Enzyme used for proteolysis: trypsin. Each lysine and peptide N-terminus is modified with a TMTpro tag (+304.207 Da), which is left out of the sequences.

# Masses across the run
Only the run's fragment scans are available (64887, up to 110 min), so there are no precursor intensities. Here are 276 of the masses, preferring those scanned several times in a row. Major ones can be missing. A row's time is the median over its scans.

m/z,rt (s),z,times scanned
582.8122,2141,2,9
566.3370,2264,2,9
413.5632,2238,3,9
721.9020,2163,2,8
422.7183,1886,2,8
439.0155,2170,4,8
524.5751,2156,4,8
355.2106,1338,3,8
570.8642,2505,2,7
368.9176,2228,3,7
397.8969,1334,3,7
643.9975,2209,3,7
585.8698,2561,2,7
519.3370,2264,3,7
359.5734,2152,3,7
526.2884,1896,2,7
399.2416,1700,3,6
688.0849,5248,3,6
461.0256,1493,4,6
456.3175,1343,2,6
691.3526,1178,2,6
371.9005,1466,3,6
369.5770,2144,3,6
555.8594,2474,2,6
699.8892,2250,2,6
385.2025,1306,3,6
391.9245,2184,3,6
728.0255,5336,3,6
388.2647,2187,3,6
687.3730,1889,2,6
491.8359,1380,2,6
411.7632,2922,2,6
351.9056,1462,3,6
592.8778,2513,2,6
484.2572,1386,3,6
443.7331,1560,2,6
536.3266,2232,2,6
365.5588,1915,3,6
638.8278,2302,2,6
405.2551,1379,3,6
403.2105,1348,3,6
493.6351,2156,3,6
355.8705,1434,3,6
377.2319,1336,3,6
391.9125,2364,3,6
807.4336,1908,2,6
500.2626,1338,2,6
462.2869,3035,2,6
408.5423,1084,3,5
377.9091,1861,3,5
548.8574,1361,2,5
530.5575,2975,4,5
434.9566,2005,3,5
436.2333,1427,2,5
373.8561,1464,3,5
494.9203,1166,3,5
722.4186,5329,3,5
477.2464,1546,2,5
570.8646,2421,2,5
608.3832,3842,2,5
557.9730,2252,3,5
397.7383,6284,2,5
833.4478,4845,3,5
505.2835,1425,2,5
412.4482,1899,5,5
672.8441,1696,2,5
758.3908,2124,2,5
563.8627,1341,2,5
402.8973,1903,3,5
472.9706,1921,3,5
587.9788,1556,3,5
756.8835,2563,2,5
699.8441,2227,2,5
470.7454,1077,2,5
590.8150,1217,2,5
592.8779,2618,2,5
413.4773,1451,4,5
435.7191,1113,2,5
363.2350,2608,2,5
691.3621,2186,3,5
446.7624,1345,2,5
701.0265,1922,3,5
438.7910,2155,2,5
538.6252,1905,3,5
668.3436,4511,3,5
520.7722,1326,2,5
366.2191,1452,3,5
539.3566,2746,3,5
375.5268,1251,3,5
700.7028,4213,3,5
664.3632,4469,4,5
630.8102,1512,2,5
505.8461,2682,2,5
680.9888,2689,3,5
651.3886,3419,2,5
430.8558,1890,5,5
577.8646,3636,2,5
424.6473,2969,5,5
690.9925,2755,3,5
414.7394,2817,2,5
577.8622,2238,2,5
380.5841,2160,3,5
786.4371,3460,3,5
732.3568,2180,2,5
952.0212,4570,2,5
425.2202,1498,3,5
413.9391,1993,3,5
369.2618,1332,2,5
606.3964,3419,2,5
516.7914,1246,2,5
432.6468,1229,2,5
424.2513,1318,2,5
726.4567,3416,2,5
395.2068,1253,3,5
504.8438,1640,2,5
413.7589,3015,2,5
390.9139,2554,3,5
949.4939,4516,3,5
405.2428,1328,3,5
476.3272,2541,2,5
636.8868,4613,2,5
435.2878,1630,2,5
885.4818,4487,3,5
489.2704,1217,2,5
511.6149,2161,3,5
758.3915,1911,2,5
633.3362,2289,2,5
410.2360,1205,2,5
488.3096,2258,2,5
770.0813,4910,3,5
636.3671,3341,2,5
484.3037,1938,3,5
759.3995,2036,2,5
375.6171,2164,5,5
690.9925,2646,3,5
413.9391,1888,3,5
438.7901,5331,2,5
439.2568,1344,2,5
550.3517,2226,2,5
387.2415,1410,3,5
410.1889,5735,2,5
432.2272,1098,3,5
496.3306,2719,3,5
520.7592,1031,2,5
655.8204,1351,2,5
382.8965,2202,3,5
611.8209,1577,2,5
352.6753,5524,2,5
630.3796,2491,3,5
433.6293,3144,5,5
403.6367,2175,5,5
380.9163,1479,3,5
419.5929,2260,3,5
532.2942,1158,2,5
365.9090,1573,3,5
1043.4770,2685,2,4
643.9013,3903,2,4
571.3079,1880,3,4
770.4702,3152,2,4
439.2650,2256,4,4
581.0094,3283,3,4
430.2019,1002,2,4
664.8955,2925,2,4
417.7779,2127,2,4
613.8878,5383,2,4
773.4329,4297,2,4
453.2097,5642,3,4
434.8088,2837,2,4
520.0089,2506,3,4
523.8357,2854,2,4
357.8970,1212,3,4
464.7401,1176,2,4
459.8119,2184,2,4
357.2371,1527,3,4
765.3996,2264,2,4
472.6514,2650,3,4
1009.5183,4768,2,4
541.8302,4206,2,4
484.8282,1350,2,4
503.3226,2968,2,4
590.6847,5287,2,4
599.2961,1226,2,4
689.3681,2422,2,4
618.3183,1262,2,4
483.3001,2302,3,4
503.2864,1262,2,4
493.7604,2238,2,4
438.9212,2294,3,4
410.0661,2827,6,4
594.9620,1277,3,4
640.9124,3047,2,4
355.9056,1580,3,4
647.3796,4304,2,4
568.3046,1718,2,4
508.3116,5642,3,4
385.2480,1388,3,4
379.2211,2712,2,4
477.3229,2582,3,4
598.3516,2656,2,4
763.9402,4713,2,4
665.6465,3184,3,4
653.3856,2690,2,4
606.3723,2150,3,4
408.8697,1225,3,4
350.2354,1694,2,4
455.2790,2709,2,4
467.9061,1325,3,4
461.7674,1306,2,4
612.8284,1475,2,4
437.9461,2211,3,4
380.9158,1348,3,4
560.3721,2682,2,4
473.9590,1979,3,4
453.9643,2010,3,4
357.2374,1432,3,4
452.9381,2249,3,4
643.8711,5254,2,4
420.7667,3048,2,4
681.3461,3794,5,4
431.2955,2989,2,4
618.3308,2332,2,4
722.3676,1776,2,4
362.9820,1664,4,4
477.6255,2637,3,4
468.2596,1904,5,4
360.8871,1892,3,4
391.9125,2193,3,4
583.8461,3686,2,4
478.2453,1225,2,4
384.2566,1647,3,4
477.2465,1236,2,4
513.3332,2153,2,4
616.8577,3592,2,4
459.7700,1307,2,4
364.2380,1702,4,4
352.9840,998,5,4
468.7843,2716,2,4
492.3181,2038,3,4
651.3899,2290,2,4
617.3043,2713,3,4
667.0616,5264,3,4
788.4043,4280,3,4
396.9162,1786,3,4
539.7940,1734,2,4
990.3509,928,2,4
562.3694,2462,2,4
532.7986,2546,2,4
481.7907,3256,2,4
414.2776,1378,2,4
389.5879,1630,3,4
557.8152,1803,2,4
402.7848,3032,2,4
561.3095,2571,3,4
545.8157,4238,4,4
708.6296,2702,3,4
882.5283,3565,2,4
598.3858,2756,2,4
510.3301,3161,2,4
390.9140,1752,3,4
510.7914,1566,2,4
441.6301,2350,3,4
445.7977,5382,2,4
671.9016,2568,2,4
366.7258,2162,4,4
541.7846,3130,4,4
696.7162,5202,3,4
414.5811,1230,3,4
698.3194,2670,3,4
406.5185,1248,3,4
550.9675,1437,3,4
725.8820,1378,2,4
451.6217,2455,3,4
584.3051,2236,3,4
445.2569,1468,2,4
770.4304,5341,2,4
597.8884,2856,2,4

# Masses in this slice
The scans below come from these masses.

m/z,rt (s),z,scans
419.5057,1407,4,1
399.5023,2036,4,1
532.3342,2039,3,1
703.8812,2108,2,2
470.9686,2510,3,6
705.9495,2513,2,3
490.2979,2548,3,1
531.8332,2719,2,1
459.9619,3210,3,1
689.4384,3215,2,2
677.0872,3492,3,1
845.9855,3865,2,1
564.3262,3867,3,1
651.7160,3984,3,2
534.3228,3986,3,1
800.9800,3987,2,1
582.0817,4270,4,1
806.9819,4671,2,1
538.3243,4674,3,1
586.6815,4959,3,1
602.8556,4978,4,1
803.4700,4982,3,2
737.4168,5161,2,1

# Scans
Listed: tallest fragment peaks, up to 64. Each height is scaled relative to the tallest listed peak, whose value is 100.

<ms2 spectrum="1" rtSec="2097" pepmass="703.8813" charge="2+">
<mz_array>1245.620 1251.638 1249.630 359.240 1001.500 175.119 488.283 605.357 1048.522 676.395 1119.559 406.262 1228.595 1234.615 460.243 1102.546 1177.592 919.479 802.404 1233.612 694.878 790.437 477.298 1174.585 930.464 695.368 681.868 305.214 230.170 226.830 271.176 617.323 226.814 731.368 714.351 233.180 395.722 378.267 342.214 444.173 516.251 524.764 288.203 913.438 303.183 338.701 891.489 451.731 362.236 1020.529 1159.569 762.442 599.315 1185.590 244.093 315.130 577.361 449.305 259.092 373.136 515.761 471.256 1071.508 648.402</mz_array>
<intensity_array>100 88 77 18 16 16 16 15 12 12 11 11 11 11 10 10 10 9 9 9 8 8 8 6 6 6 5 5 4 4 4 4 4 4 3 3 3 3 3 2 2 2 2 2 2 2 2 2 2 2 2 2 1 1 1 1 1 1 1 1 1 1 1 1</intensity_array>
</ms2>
Interpreted peaks:
* 175.119 = y1
* 288.203 = y2
* 359.240 = y3
* 488.283 = y4
* 617.323 = y5
* 731.368 = y6
* 802.404 = y7
* 930.464 = y8
* 1001.500 = y9
* 406.262 = b1
* 477.298 = b2
* 605.357 = b3
* 676.395 = b4
* 790.437 = b5
* 919.479 = b6
* 1048.522 = b7
* 1119.559 = b8
* 271.176 = y2-NH3
* 342.214 = y3-NH3
* 471.256 = y4-NH3
* 599.315 = y5-H2O
* 913.438 = y8-NH3
* 378.267 = a1
* 449.305 = a2
* 577.361 = a3
* 648.402 = a4
* 762.442 = a5
* 891.489 = a6
* 1020.529 = a7
* 694.878 = prec-H2O(2+)
* 695.368 = prec-NH3(2+)
* 315.130 = internal ANE
* 373.136 = internal NEE
* 444.173 = internal ANEE
* 305.214 = tag ion
Proposed sequence: TAQANEEALR (almost certain, 99%)

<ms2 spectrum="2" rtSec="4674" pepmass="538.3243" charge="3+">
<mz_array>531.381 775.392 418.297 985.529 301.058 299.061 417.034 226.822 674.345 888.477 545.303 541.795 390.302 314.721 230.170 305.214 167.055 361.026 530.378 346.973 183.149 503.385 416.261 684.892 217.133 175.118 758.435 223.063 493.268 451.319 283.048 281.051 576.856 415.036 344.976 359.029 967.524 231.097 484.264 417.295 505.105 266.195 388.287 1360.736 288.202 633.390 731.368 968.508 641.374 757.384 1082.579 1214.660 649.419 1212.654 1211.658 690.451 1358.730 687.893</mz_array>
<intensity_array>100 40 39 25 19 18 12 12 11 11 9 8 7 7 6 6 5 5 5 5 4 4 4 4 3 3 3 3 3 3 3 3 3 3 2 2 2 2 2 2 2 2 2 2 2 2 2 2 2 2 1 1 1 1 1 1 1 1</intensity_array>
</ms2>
Interpreted peaks:
* 175.118 = y1
* 288.202 = y2
* 416.261 = y3
* 545.303 = y4
* 674.345 = y5
* 775.392 = y6
* 888.477 = y7
* 985.529 = y8
* 493.268 = y8(2+)
* 1082.579 = y9
* 541.795 = y9(2+)
* 418.297 = b1
* 531.381 = b2
* 757.384 = y6-H2O
* 967.524 = y8-H2O
* 968.508 = y8-NH3
* 484.264 = y8-H2O(2+)
* 390.302 = a1
* 503.385 = a2
* 231.097 = internal TE
* 305.214 = tag ion
Proposed sequence: LLPPITEEQIR (almost certain, 99%)

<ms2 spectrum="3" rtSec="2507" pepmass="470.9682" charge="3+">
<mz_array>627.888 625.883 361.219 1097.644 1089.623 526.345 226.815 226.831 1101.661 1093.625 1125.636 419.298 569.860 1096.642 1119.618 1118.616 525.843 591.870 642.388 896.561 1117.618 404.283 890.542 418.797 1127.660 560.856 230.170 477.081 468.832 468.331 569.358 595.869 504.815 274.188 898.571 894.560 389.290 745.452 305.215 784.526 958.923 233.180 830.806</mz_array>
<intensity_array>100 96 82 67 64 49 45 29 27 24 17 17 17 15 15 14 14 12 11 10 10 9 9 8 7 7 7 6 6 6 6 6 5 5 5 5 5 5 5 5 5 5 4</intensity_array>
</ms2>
Interpreted peaks:
* 274.188 = y2
* 361.219 = y3
* 404.283 = b1
* 418.797 = b2(2+)
* 468.331 = b3(2+)
* 525.843 = b4(2+)
* 569.358 = b5(2+)
* 305.215 = tag ion
* 468.832 = b3(2+) isotope
Proposed sequence: VKVDSVR (almost certain, 98%)

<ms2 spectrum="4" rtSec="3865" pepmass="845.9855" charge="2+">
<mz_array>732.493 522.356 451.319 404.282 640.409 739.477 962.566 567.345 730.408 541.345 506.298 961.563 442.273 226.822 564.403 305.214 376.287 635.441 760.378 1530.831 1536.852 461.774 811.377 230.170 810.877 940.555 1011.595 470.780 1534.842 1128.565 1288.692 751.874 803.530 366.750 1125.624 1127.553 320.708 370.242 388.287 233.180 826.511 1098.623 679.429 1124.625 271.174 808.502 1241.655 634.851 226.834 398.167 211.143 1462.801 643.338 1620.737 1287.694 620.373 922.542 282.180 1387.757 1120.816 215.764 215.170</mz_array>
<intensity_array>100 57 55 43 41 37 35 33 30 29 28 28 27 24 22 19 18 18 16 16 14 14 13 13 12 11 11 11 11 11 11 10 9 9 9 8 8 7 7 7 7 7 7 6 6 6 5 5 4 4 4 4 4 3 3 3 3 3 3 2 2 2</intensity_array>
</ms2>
Interpreted peaks:
* 451.319 = y1
* 564.403 = y2
* 679.429 = y3
* 961.563 = y6
* 1124.625 = y7
* 1287.694 = y8
* 404.282 = b1
* 567.345 = b2
* 730.408 = b3
* 376.287 = a1
* 398.167 = internal PNAD
* 305.214 = tag ion
Proposed sequence: VYYPNADLK (almost certain, 99%)

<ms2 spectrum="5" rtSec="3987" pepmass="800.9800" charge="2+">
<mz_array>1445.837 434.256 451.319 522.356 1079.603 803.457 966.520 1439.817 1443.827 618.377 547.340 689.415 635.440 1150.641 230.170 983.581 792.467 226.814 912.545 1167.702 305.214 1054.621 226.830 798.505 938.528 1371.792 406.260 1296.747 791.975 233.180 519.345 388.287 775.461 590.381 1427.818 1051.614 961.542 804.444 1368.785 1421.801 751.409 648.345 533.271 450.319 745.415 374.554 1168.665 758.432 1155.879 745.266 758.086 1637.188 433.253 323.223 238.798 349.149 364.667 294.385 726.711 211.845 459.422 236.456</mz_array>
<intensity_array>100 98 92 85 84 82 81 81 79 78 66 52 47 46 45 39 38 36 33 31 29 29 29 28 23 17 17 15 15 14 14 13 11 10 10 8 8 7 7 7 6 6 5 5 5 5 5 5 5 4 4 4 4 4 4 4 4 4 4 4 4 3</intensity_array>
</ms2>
Interpreted peaks:
* 451.319 = y1
* 522.356 = y2
* 635.440 = y3
* 798.505 = y4
* 912.545 = y5
* 983.581 = y6
* 1054.621 = y7
* 1167.702 = y8
* 434.256 = b1
* 547.340 = b2
* 618.377 = b3
* 689.415 = b4
* 803.457 = b5
* 966.520 = b6
* 1079.603 = b7
* 1150.641 = b8
* 406.260 = a1
* 519.345 = a2
* 590.381 = a3
* 775.461 = a5
* 938.528 = a6
* 1051.614 = a7
* 791.975 = prec-H2O(2+)
* 792.467 = prec-NH3(2+)
* 349.149 = internal ANY
* 305.214 = tag ion
Proposed sequence: ELAANYLAK (almost certain, 99%)

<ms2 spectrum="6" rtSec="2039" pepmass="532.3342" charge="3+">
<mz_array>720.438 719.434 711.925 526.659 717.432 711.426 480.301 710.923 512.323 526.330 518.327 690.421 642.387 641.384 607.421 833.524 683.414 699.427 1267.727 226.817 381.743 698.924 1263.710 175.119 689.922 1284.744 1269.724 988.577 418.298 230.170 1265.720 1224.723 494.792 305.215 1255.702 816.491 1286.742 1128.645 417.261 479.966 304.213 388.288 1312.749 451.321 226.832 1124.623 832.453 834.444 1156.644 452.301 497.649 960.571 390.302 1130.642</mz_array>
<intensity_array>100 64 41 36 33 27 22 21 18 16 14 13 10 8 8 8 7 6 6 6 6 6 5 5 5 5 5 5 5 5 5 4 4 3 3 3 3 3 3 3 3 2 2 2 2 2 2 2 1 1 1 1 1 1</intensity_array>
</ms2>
Interpreted peaks:
* 175.119 = y1
* 607.421 = y2
* 304.213 = y2(2+)
* 833.524 = y4
* 417.261 = y4(2+)
* 418.298 = b1
* 381.743 = b4(2+)
* 988.577 = b6
* 494.792 = b6(2+)
* 719.434 = y3-NH3
* 816.491 = y4-NH3
* 390.302 = a1
* 526.330 = prec-H2O(3+)
* 526.659 = prec-NH3(3+)
* 305.215 = tag ion
Proposed sequence: LSTRPEKR (highly likely, 90%)

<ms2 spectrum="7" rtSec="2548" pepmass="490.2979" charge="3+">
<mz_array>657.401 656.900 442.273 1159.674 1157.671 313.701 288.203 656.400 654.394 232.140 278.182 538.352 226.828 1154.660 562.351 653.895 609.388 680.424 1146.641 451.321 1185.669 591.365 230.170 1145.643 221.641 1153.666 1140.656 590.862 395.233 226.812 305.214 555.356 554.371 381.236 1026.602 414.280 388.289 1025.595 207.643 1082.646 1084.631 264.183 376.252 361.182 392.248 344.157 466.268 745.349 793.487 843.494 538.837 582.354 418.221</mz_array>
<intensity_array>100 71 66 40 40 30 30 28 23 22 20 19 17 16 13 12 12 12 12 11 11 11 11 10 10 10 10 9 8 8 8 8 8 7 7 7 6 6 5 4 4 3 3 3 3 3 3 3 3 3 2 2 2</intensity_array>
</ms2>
Interpreted peaks:
* 451.321 = y1
* 538.352 = y2
* 609.388 = y3
* 680.424 = y4
* 843.494 = y5
* 442.273 = b1
* 221.641 = b1(2+)
* 555.356 = b2
* 278.182 = b2(2+)
* 313.701 = b3(2+)
* 395.233 = b4(2+)
* 466.268 = b6(2+)
* 414.280 = a1
* 305.214 = tag ion
Proposed sequence: HIAYAASK (almost certain, 99%)

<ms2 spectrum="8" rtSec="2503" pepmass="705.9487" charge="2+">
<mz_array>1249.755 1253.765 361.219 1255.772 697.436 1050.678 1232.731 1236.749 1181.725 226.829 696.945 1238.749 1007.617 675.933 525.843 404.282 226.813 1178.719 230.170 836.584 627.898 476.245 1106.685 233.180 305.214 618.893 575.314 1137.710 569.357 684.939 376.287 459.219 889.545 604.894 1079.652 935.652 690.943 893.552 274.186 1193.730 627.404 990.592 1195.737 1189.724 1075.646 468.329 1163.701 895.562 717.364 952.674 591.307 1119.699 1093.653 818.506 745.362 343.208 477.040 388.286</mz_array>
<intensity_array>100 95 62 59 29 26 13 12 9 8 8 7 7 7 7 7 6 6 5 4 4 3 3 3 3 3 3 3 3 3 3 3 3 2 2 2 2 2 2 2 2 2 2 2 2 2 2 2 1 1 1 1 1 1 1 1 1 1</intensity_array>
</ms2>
Same neutral mass as scan 3, at another charge and at about the same time. Recurring here: scan 3's b1, b4(2+), b5(2+), y2 and y3.
Interpreted peaks:
* 274.186 = y2
* 361.219 = y3
* 476.245 = y4
* 575.314 = y5
* 1007.617 = y6
* 404.282 = b1
* 836.584 = b2
* 935.652 = b3
* 1050.678 = b4
* 525.843 = b4(2+)
* 1137.710 = b5
* 569.357 = b5(2+)
* 618.893 = b6(2+)
* 343.208 = y3-H2O
* 459.219 = y4-NH3
* 990.592 = y6-NH3
* 1119.699 = b5-H2O
* 376.287 = a1
* 696.945 = prec-H2O(2+)
* 697.436 = prec-NH3(2+)
* 305.214 = tag ion
Proposed sequence: VKVDSVR (almost certain, 99%)

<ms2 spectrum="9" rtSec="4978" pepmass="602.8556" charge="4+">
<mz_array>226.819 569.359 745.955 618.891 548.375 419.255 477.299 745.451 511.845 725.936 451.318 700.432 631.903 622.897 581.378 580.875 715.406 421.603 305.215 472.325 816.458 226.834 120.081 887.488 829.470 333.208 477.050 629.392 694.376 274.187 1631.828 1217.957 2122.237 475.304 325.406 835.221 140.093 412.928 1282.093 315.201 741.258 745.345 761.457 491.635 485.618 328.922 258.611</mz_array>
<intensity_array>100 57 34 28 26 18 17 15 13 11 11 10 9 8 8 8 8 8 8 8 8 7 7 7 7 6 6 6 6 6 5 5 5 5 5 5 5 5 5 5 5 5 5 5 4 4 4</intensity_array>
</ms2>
Interpreted peaks:
* 274.187 = y2
* 472.325 = y4
* 715.406 = y6
* 816.458 = y7
* 887.488 = y8
* 477.299 = b2
* 511.845 = b4(2+)
* 569.359 = b5(2+)
* 618.891 = b6(2+)
* 725.936 = b8(2+)
* 761.457 = b9(2+)
* 305.215 = tag ion
Proposed sequence: TALKDVVDAATNEVVVR (almost certain, 99%)

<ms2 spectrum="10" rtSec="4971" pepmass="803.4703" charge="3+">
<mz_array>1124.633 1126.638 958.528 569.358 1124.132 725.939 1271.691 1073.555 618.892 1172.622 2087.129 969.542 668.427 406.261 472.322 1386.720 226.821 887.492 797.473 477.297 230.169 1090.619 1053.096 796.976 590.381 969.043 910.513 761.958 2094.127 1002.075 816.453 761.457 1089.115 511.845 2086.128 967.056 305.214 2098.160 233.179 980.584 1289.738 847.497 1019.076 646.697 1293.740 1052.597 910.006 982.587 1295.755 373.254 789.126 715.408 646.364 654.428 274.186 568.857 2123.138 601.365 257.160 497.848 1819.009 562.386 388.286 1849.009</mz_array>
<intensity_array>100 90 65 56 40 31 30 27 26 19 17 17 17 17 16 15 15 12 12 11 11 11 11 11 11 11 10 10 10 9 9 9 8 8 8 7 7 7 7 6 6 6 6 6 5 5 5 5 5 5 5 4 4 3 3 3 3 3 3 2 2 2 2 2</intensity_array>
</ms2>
The same neutral mass as scan 9, in a different charge state and at about the same time. The peaks in common include scan 9's b6(2+), b8(2+), b9(2+), y2, y4, y6, y7 and y8.
Interpreted peaks:
* 274.186 = y2
* 373.254 = y3
* 472.322 = y4
* 601.365 = y5
* 715.408 = y6
* 816.453 = y7
* 887.492 = y8
* 958.528 = y9
* 1073.555 = y10
* 1172.622 = y11
* 1271.691 = y12
* 1386.720 = y13
* 1819.009 = y14
* 910.006 = y14(2+)
* 1002.075 = y16(2+)
* 406.261 = b1
* 477.297 = b2
* 590.381 = b3
* 511.845 = b4(2+)
* 569.358 = b5(2+)
* 618.892 = b6(2+)
* 668.427 = b7(2+)
* 725.939 = b8(2+)
* 761.457 = b9(2+)
* 796.976 = b10(2+)
* 847.497 = b11(2+)
* 969.043 = b13(2+)
* 257.160 = y2-NH3
* 562.386 = a3
* 305.214 = tag ion
* 761.958 = b9(2+) isotope
* 797.473 = b10(2+) isotope
* 910.513 = y14(2+) isotope
* 969.542 = b13(2+) isotope
Proposed sequence: TALKDVVDAATNEVVVR (almost certain, 99%)

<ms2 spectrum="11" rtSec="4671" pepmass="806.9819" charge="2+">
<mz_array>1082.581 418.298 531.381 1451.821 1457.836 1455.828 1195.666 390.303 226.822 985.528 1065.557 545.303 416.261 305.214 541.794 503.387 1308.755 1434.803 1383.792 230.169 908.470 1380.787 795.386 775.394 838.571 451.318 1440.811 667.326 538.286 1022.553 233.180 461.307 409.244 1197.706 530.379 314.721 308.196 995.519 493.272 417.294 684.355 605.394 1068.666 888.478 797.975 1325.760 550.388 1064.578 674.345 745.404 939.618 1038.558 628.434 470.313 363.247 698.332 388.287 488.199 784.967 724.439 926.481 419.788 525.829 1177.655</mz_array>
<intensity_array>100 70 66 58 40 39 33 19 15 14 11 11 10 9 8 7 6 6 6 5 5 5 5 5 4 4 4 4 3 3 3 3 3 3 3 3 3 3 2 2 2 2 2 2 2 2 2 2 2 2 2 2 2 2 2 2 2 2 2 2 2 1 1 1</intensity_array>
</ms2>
The same neutral mass as scan 2, in a different charge state and at about the same time. The peaks in common include scan 2's y4, y5, y6, y7, y8, y8(2+), y9 and y9(2+).
Interpreted peaks:
* 416.261 = y3
* 545.303 = y4
* 674.345 = y5
* 775.394 = y6
* 888.478 = y7
* 985.528 = y8
* 493.272 = y8(2+)
* 1082.581 = y9
* 541.794 = y9(2+)
* 1195.666 = y10
* 418.298 = b1
* 531.381 = b2
* 628.434 = b3
* 838.571 = b5
* 939.618 = b6
* 1068.666 = b7
* 1197.706 = b8
* 1325.760 = b9
* 1064.578 = y9-H2O
* 1065.557 = y9-NH3
* 1177.655 = y10-H2O
* 390.303 = a1
* 503.387 = a2
* 797.975 = prec-H2O(2+)
* 308.196 = internal LPP
* 409.244 = internal PPIT
* 488.199 = internal TEEQ
* 538.286 = internal PPITE
* 667.326 = internal PPITEE
* 698.332 = internal PITEEQ
* 305.214 = tag ion
Proposed sequence: LLPPITEEQIR (almost certain, 99%)

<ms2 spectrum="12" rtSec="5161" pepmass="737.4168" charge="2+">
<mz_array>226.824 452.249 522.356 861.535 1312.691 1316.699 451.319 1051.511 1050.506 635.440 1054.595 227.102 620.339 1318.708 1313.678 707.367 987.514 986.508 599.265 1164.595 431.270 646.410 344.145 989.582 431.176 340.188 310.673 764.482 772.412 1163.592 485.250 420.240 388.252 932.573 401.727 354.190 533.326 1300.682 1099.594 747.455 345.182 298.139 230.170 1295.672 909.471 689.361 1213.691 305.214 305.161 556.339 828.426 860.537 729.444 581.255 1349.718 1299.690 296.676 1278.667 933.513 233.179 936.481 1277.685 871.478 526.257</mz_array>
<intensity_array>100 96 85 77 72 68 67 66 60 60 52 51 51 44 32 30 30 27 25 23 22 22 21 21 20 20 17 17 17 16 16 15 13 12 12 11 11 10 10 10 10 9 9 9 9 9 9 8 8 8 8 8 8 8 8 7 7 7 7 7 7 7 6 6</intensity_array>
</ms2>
Interpreted peaks:
* 485.250 = y3
* 828.426 = y6
* 1054.595 = y8
* 420.240 = b1
* 533.326 = b2
* 646.410 = b3
* 747.455 = b4
* 860.537 = b5
* 989.582 = b6
* 305.161 = y2-NH3
* 729.444 = b4-H2O
* 305.214 = tag ion
Proposed sequence: DLLTLEYFR (highly likely, 90%)
Likely also present: M(ox)PASLDDLLAPELAK (3+, m/z 736.75): y1 451.319, y2 522.356, b3 620.339, y3 635.440, b4 707.367, y4 764.482, y5 861.535, y6 932.573, b7 1050.506, b8 1163.592

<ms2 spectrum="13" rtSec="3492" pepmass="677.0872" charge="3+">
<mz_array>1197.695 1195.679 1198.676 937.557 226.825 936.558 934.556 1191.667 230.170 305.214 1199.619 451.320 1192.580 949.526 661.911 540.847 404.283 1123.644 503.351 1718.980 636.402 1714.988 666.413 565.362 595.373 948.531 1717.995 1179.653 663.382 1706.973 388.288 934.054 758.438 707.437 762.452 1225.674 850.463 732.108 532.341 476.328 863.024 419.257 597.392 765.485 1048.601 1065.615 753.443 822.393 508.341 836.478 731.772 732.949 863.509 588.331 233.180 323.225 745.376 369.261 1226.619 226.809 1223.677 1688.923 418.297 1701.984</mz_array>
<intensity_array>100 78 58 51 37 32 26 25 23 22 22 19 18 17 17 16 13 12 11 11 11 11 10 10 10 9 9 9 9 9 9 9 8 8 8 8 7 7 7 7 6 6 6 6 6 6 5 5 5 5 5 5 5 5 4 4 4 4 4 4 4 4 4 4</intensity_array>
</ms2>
Interpreted peaks:
* 451.320 = y1
* 565.362 = y2
* 636.402 = y3
* 707.437 = y4
* 836.478 = y5
* 1179.653 = y8
* 369.261 = b1(2+)
* 476.328 = b3(2+)
* 540.847 = b4(2+)
* 597.392 = b5(2+)
* 661.911 = b6(2+)
* 732.949 = b8(2+)
* 532.341 = b4-NH3(2+)
* 305.214 = tag ion
Proposed sequence: KITELEAANK (highly likely, 90%)

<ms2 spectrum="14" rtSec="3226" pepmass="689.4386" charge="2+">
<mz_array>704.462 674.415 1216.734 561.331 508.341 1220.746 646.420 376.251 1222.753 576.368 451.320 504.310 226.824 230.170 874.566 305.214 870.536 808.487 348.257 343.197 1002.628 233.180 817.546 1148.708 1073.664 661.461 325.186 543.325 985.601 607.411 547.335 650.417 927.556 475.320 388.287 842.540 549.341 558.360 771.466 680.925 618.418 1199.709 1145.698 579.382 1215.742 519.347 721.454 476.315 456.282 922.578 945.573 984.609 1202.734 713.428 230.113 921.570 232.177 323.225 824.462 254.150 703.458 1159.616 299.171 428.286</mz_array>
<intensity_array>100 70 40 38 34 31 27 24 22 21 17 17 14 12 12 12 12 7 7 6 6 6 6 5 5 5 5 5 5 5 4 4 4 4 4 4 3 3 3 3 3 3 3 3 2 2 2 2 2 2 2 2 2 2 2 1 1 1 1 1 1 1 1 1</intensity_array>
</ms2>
Interpreted peaks:
* 451.320 = y1
* 508.341 = y2
* 607.411 = y3
* 704.462 = y4
* 817.546 = y5
* 874.566 = y6
* 1002.628 = y7
* 376.251 = b1
* 504.310 = b2
* 561.331 = b3
* 674.415 = b4
* 771.466 = b5
* 870.536 = b6
* 927.556 = b7
* 985.601 = y7-NH3
* 543.325 = b3-H2O
* 348.257 = a1
* 476.315 = a2
* 646.420 = a4
* 842.540 = a6
* 680.925 = prec-NH3(2+)
* 254.150 = internal PVG
* 299.171 = internal QGL
* 305.214 = tag ion
Proposed sequence: AQGLPVGK (almost certain, 99%)

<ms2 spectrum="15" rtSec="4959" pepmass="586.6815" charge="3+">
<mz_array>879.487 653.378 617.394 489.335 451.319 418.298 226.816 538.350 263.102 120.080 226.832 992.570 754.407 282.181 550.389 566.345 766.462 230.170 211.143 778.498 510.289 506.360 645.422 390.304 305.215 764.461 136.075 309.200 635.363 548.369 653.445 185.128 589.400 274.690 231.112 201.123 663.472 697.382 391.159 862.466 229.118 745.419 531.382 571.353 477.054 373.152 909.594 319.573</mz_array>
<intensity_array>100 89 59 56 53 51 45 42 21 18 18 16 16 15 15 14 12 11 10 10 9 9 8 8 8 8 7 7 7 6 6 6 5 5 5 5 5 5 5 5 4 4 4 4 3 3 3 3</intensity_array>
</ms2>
Interpreted peaks:
* 451.319 = y1
* 538.350 = y2
* 653.378 = y3
* 766.462 = y4
* 418.298 = b1
* 489.335 = b2
* 617.394 = b3
* 764.461 = b4
* 879.487 = b5
* 992.570 = b6
* 635.363 = y3-H2O
* 862.466 = b5-NH3
* 390.304 = a1
* 589.400 = a3
* 201.123 = internal DL-CO
* 229.118 = internal DL
* 263.102 = internal FD
* 391.159 = internal QFD
* 120.080 = imm F
* 305.215 = tag ion
Proposed sequence: LAQFDLIDSK (almost certain, 99%)

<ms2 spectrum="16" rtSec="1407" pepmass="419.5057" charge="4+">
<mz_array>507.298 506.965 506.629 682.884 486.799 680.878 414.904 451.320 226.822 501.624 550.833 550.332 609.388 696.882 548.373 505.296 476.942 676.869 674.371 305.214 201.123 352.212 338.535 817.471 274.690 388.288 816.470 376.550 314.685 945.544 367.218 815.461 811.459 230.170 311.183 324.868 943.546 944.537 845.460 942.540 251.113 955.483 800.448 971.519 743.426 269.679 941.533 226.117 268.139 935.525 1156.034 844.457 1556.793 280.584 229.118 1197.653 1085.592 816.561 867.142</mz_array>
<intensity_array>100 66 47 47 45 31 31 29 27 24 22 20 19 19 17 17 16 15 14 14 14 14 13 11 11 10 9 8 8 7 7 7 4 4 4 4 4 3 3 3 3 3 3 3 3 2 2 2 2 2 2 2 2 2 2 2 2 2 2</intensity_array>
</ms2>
Interpreted peaks:
* 451.320 = y1
* 548.373 = y2
* 274.690 = y2(2+)
* 486.799 = y6(2+)
* 324.868 = y6(3+)
* 352.212 = b3(2+)
* 507.298 = b6(2+)
* 338.535 = b6(3+)
* 376.550 = b7(3+)
* 311.183 = internal RPG
* 305.214 = tag ion
Proposed sequence: NQRPGRNPK (about even, 40%)

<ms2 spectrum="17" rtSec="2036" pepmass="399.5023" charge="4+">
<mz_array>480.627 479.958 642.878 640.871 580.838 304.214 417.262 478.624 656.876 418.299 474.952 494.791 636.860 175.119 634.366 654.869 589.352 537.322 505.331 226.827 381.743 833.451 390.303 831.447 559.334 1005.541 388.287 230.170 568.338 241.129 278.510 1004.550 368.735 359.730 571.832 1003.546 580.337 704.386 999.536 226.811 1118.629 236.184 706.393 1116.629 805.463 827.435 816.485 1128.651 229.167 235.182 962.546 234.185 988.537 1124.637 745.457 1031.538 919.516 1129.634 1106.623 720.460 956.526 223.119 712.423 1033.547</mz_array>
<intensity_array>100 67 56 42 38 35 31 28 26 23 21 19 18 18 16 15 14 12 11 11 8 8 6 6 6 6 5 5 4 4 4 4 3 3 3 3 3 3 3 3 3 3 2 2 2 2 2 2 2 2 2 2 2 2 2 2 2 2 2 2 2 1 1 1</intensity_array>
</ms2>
The same neutral mass as scan 6, in a different charge state and at about the same time. Recurring here: scan 6's b1, b4(2+), b6(2+), y1, y2(2+) and y4(2+).
Interpreted peaks:
* 175.119 = y1
* 304.214 = y2(2+)
* 368.735 = y3(2+)
* 417.262 = y4(2+)
* 278.510 = y4(3+)
* 589.352 = y7(2+)
* 418.299 = b1
* 505.331 = b2
* 381.743 = b4(2+)
* 494.791 = b6(2+)
* 359.730 = y3-H2O(2+)
* 816.485 = y4-NH3
* 537.322 = y6-NH3(2+)
* 580.838 = y7-NH3(2+)
* 745.457 = b4-NH3
* 390.303 = a1
Proposed sequence: LSTRPEKR (almost certain, 99%)

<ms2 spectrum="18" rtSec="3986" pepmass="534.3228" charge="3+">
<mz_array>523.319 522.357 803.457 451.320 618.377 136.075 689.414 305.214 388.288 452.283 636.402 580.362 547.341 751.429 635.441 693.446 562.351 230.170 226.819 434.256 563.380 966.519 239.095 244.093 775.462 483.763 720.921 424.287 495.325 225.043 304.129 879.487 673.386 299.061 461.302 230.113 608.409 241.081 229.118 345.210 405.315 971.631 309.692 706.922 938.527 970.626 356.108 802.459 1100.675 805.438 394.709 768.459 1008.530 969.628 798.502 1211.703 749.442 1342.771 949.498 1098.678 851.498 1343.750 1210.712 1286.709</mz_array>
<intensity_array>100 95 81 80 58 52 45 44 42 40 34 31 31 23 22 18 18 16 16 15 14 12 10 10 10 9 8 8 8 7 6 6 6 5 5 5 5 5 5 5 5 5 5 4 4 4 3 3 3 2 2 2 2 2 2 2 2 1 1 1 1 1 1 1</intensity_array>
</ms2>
Same neutral mass as scan 5, at another charge and at about the same time. The peaks in common include that scan's b3, b4, b5, b6, y1, y2, y3 and y4.
Interpreted peaks:
* 451.320 = y1
* 522.357 = y2
* 635.441 = y3
* 798.502 = y4
* 434.256 = b1
* 547.341 = b2
* 618.377 = b3
* 689.414 = b4
* 803.457 = b5
* 966.519 = b6
* 949.498 = b6-NH3
* 775.462 = a5
* 938.527 = a6
* 136.075 = imm Y
* 305.214 = tag ion
Proposed sequence: ELAANYLAK (almost certain, 99%)
Likely also present: FAIDQEKLEK (4+, m/z 534.07): b2 523.319, y2 580.362, b3 636.402, y3 693.446, b4 751.429, b5 879.487, b6 1008.530

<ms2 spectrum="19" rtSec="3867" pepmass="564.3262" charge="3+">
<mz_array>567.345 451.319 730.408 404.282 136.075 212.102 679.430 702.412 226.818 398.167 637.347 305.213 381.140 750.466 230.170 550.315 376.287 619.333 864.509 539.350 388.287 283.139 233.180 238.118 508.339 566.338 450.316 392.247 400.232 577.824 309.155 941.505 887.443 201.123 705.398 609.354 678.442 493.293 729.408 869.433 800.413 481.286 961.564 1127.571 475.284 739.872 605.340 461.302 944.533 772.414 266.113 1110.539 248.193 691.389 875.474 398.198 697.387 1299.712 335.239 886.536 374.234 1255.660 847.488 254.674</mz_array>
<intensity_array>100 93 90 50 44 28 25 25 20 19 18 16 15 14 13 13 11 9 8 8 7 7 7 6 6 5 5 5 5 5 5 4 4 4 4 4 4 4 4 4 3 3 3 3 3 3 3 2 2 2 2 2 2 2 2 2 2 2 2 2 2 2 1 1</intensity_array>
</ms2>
The same neutral mass as scan 4, in a different charge state and at about the same time. The peaks in common include scan 4's b1, b2, b3, y1, y3 and y6.
Interpreted peaks:
* 451.319 = y1
* 679.430 = y3
* 750.466 = y4
* 864.509 = y5
* 961.564 = y6
* 481.286 = y6(2+)
* 404.282 = b1
* 567.345 = b2
* 730.408 = b3
* 941.505 = b5
* 1127.571 = b7
* 847.488 = y5-NH3
* 944.533 = y6-NH3
* 1110.539 = b7-NH3
* 376.287 = a1
* 539.350 = a2
* 702.412 = a3
* 212.102 = internal PN
* 283.139 = internal PNA
* 398.167 = internal PNAD
* 136.075 = imm Y
* 305.213 = tag ion
Proposed sequence: VYYPNADLK (almost certain, 99%)

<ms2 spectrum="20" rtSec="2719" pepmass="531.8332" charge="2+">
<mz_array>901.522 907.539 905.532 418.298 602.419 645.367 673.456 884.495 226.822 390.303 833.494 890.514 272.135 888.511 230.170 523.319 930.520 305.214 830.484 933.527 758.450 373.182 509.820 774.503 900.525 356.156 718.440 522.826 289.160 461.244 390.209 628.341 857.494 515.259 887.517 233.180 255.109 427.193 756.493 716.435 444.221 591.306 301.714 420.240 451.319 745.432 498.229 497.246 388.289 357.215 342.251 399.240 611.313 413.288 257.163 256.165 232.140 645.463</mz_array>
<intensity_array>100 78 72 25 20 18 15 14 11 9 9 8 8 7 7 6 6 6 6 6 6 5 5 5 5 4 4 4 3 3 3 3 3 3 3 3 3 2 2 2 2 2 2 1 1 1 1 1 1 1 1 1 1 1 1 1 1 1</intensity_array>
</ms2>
Interpreted peaks:
* 289.160 = y2
* 390.209 = y3
* 461.244 = y4
* 645.367 = y6
* 418.298 = b1
* 602.419 = b3
* 673.456 = b4
* 774.503 = b5
* 272.135 = y2-NH3
* 373.182 = y3-NH3
* 444.221 = y4-NH3
* 515.259 = y5-NH3
* 628.341 = y6-NH3
* 756.493 = b5-H2O
* 390.303 = a1
* 645.463 = a4
* 522.826 = prec-H2O(2+)
* 523.319 = prec-NH3(2+)
* 256.165 = internal IAA
* 357.215 = internal IAAT
* 305.214 = tag ion
Proposed sequence: IIAATNR (about even, 60%) or LIAATNR (less likely, 35%)
I/L variants: identical fragment masses.

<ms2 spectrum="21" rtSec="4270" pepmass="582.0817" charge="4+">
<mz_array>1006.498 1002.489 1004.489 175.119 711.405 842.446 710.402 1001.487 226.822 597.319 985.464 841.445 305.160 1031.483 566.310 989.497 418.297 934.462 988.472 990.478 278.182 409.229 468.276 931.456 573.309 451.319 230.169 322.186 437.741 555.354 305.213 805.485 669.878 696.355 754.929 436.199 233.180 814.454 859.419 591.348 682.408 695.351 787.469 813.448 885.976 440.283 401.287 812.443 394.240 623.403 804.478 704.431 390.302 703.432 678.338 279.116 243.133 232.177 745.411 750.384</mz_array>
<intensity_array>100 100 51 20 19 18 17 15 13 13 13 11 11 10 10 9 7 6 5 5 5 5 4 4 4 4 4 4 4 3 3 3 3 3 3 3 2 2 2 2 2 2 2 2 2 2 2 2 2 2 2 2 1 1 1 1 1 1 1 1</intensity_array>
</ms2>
Interpreted peaks:
* 175.119 = y1
* 401.287 = y3
* 669.878 = y9(2+)
* 754.929 = y11(2+)
* 812.443 = y12(2+)
* 885.976 = y13(2+)
* 418.297 = b1
* 555.354 = b2
* 278.182 = b2(2+)
* 409.229 = b4(2+)
* 437.741 = b5(2+)
* 390.302 = a1
* 305.213 = tag ion
Proposed sequence: IHFDGLSSSEKDLLR (highly likely, 90%)

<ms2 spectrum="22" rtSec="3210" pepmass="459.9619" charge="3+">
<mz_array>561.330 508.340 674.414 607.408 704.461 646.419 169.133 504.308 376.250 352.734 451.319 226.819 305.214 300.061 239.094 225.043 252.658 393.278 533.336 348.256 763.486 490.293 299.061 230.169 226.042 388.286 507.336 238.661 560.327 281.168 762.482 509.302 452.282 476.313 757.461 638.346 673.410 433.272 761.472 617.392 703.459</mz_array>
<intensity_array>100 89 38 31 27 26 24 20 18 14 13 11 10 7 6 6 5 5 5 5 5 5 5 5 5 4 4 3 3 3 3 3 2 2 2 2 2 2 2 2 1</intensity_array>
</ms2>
The same neutral mass as scan 14, in a different charge state and at about the same time. Shared peaks include that scan's b1, b2, b3, b4, y1, y2, y3 and y4.
Interpreted peaks:
* 451.319 = y1
* 508.340 = y2
* 607.408 = y3
* 704.461 = y4
* 352.734 = y4(2+)
* 376.250 = b1
* 504.308 = b2
* 561.330 = b3
* 674.414 = b4
* 348.256 = a1
* 476.313 = a2
* 533.336 = a3
* 646.419 = a4
* 305.214 = tag ion
Proposed sequence: AQGLPVGK (almost certain, 99%)

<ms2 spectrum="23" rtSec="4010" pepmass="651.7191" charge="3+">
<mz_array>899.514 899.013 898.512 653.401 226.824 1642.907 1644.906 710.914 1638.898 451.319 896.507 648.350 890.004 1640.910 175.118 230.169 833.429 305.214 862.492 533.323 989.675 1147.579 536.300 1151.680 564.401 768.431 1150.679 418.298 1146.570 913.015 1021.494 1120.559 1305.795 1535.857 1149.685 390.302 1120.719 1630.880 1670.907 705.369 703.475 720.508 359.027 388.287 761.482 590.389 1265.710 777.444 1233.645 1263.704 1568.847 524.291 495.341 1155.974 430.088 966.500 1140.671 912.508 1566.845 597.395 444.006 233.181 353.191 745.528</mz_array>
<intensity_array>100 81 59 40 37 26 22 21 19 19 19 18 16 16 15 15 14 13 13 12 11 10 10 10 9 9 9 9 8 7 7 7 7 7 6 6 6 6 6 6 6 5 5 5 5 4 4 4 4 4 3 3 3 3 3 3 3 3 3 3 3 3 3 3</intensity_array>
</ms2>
Interpreted peaks:
* 175.118 = y1
* 720.508 = y3
* 989.675 = y6
* 495.341 = y6(2+)
* 1120.719 = y7
* 1305.795 = y9
* 653.401 = y9(2+)
* 710.914 = y10(2+)
* 1535.857 = y11
* 768.431 = y11(2+)
* 418.298 = b1
* 533.323 = b2
* 648.350 = b3
* 705.369 = b4
* 833.429 = b5
* 1021.494 = b7
* 1120.559 = b8
* 1233.645 = b9
* 590.389 = y2-NH3
* 703.475 = y3-NH3
* 390.302 = a1
* 305.214 = tag ion
Proposed sequence: IDDGQMGVILKR (almost certain, 99%)

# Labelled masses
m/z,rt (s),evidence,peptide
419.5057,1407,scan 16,NQRPGRNPK (only a guess)
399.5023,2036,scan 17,LSTRPEKR
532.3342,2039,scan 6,LSTRPEKR
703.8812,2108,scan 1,TAQANEEALR
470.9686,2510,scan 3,VKVDSVR
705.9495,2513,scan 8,VKVDSVR
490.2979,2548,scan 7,HIAYAASK
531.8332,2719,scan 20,IIAATNR (I or L uncertain)
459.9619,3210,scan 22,AQGLPVGK
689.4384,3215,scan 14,AQGLPVGK
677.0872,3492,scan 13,KITELEAANK
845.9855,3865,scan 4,VYYPNADLK
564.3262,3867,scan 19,VYYPNADLK
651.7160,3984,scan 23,IDDGQMGVILKR
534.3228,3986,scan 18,ELAANYLAK
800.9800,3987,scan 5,ELAANYLAK
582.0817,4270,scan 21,IHFDGLSSSEKDLLR
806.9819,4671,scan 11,LLPPITEEQIR
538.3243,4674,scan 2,LLPPITEEQIR
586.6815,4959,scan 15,LAQFDLIDSK
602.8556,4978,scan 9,TALKDVVDAATNEVVVR
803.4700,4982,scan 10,TALKDVVDAATNEVVVR
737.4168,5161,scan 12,DLLTLEYFR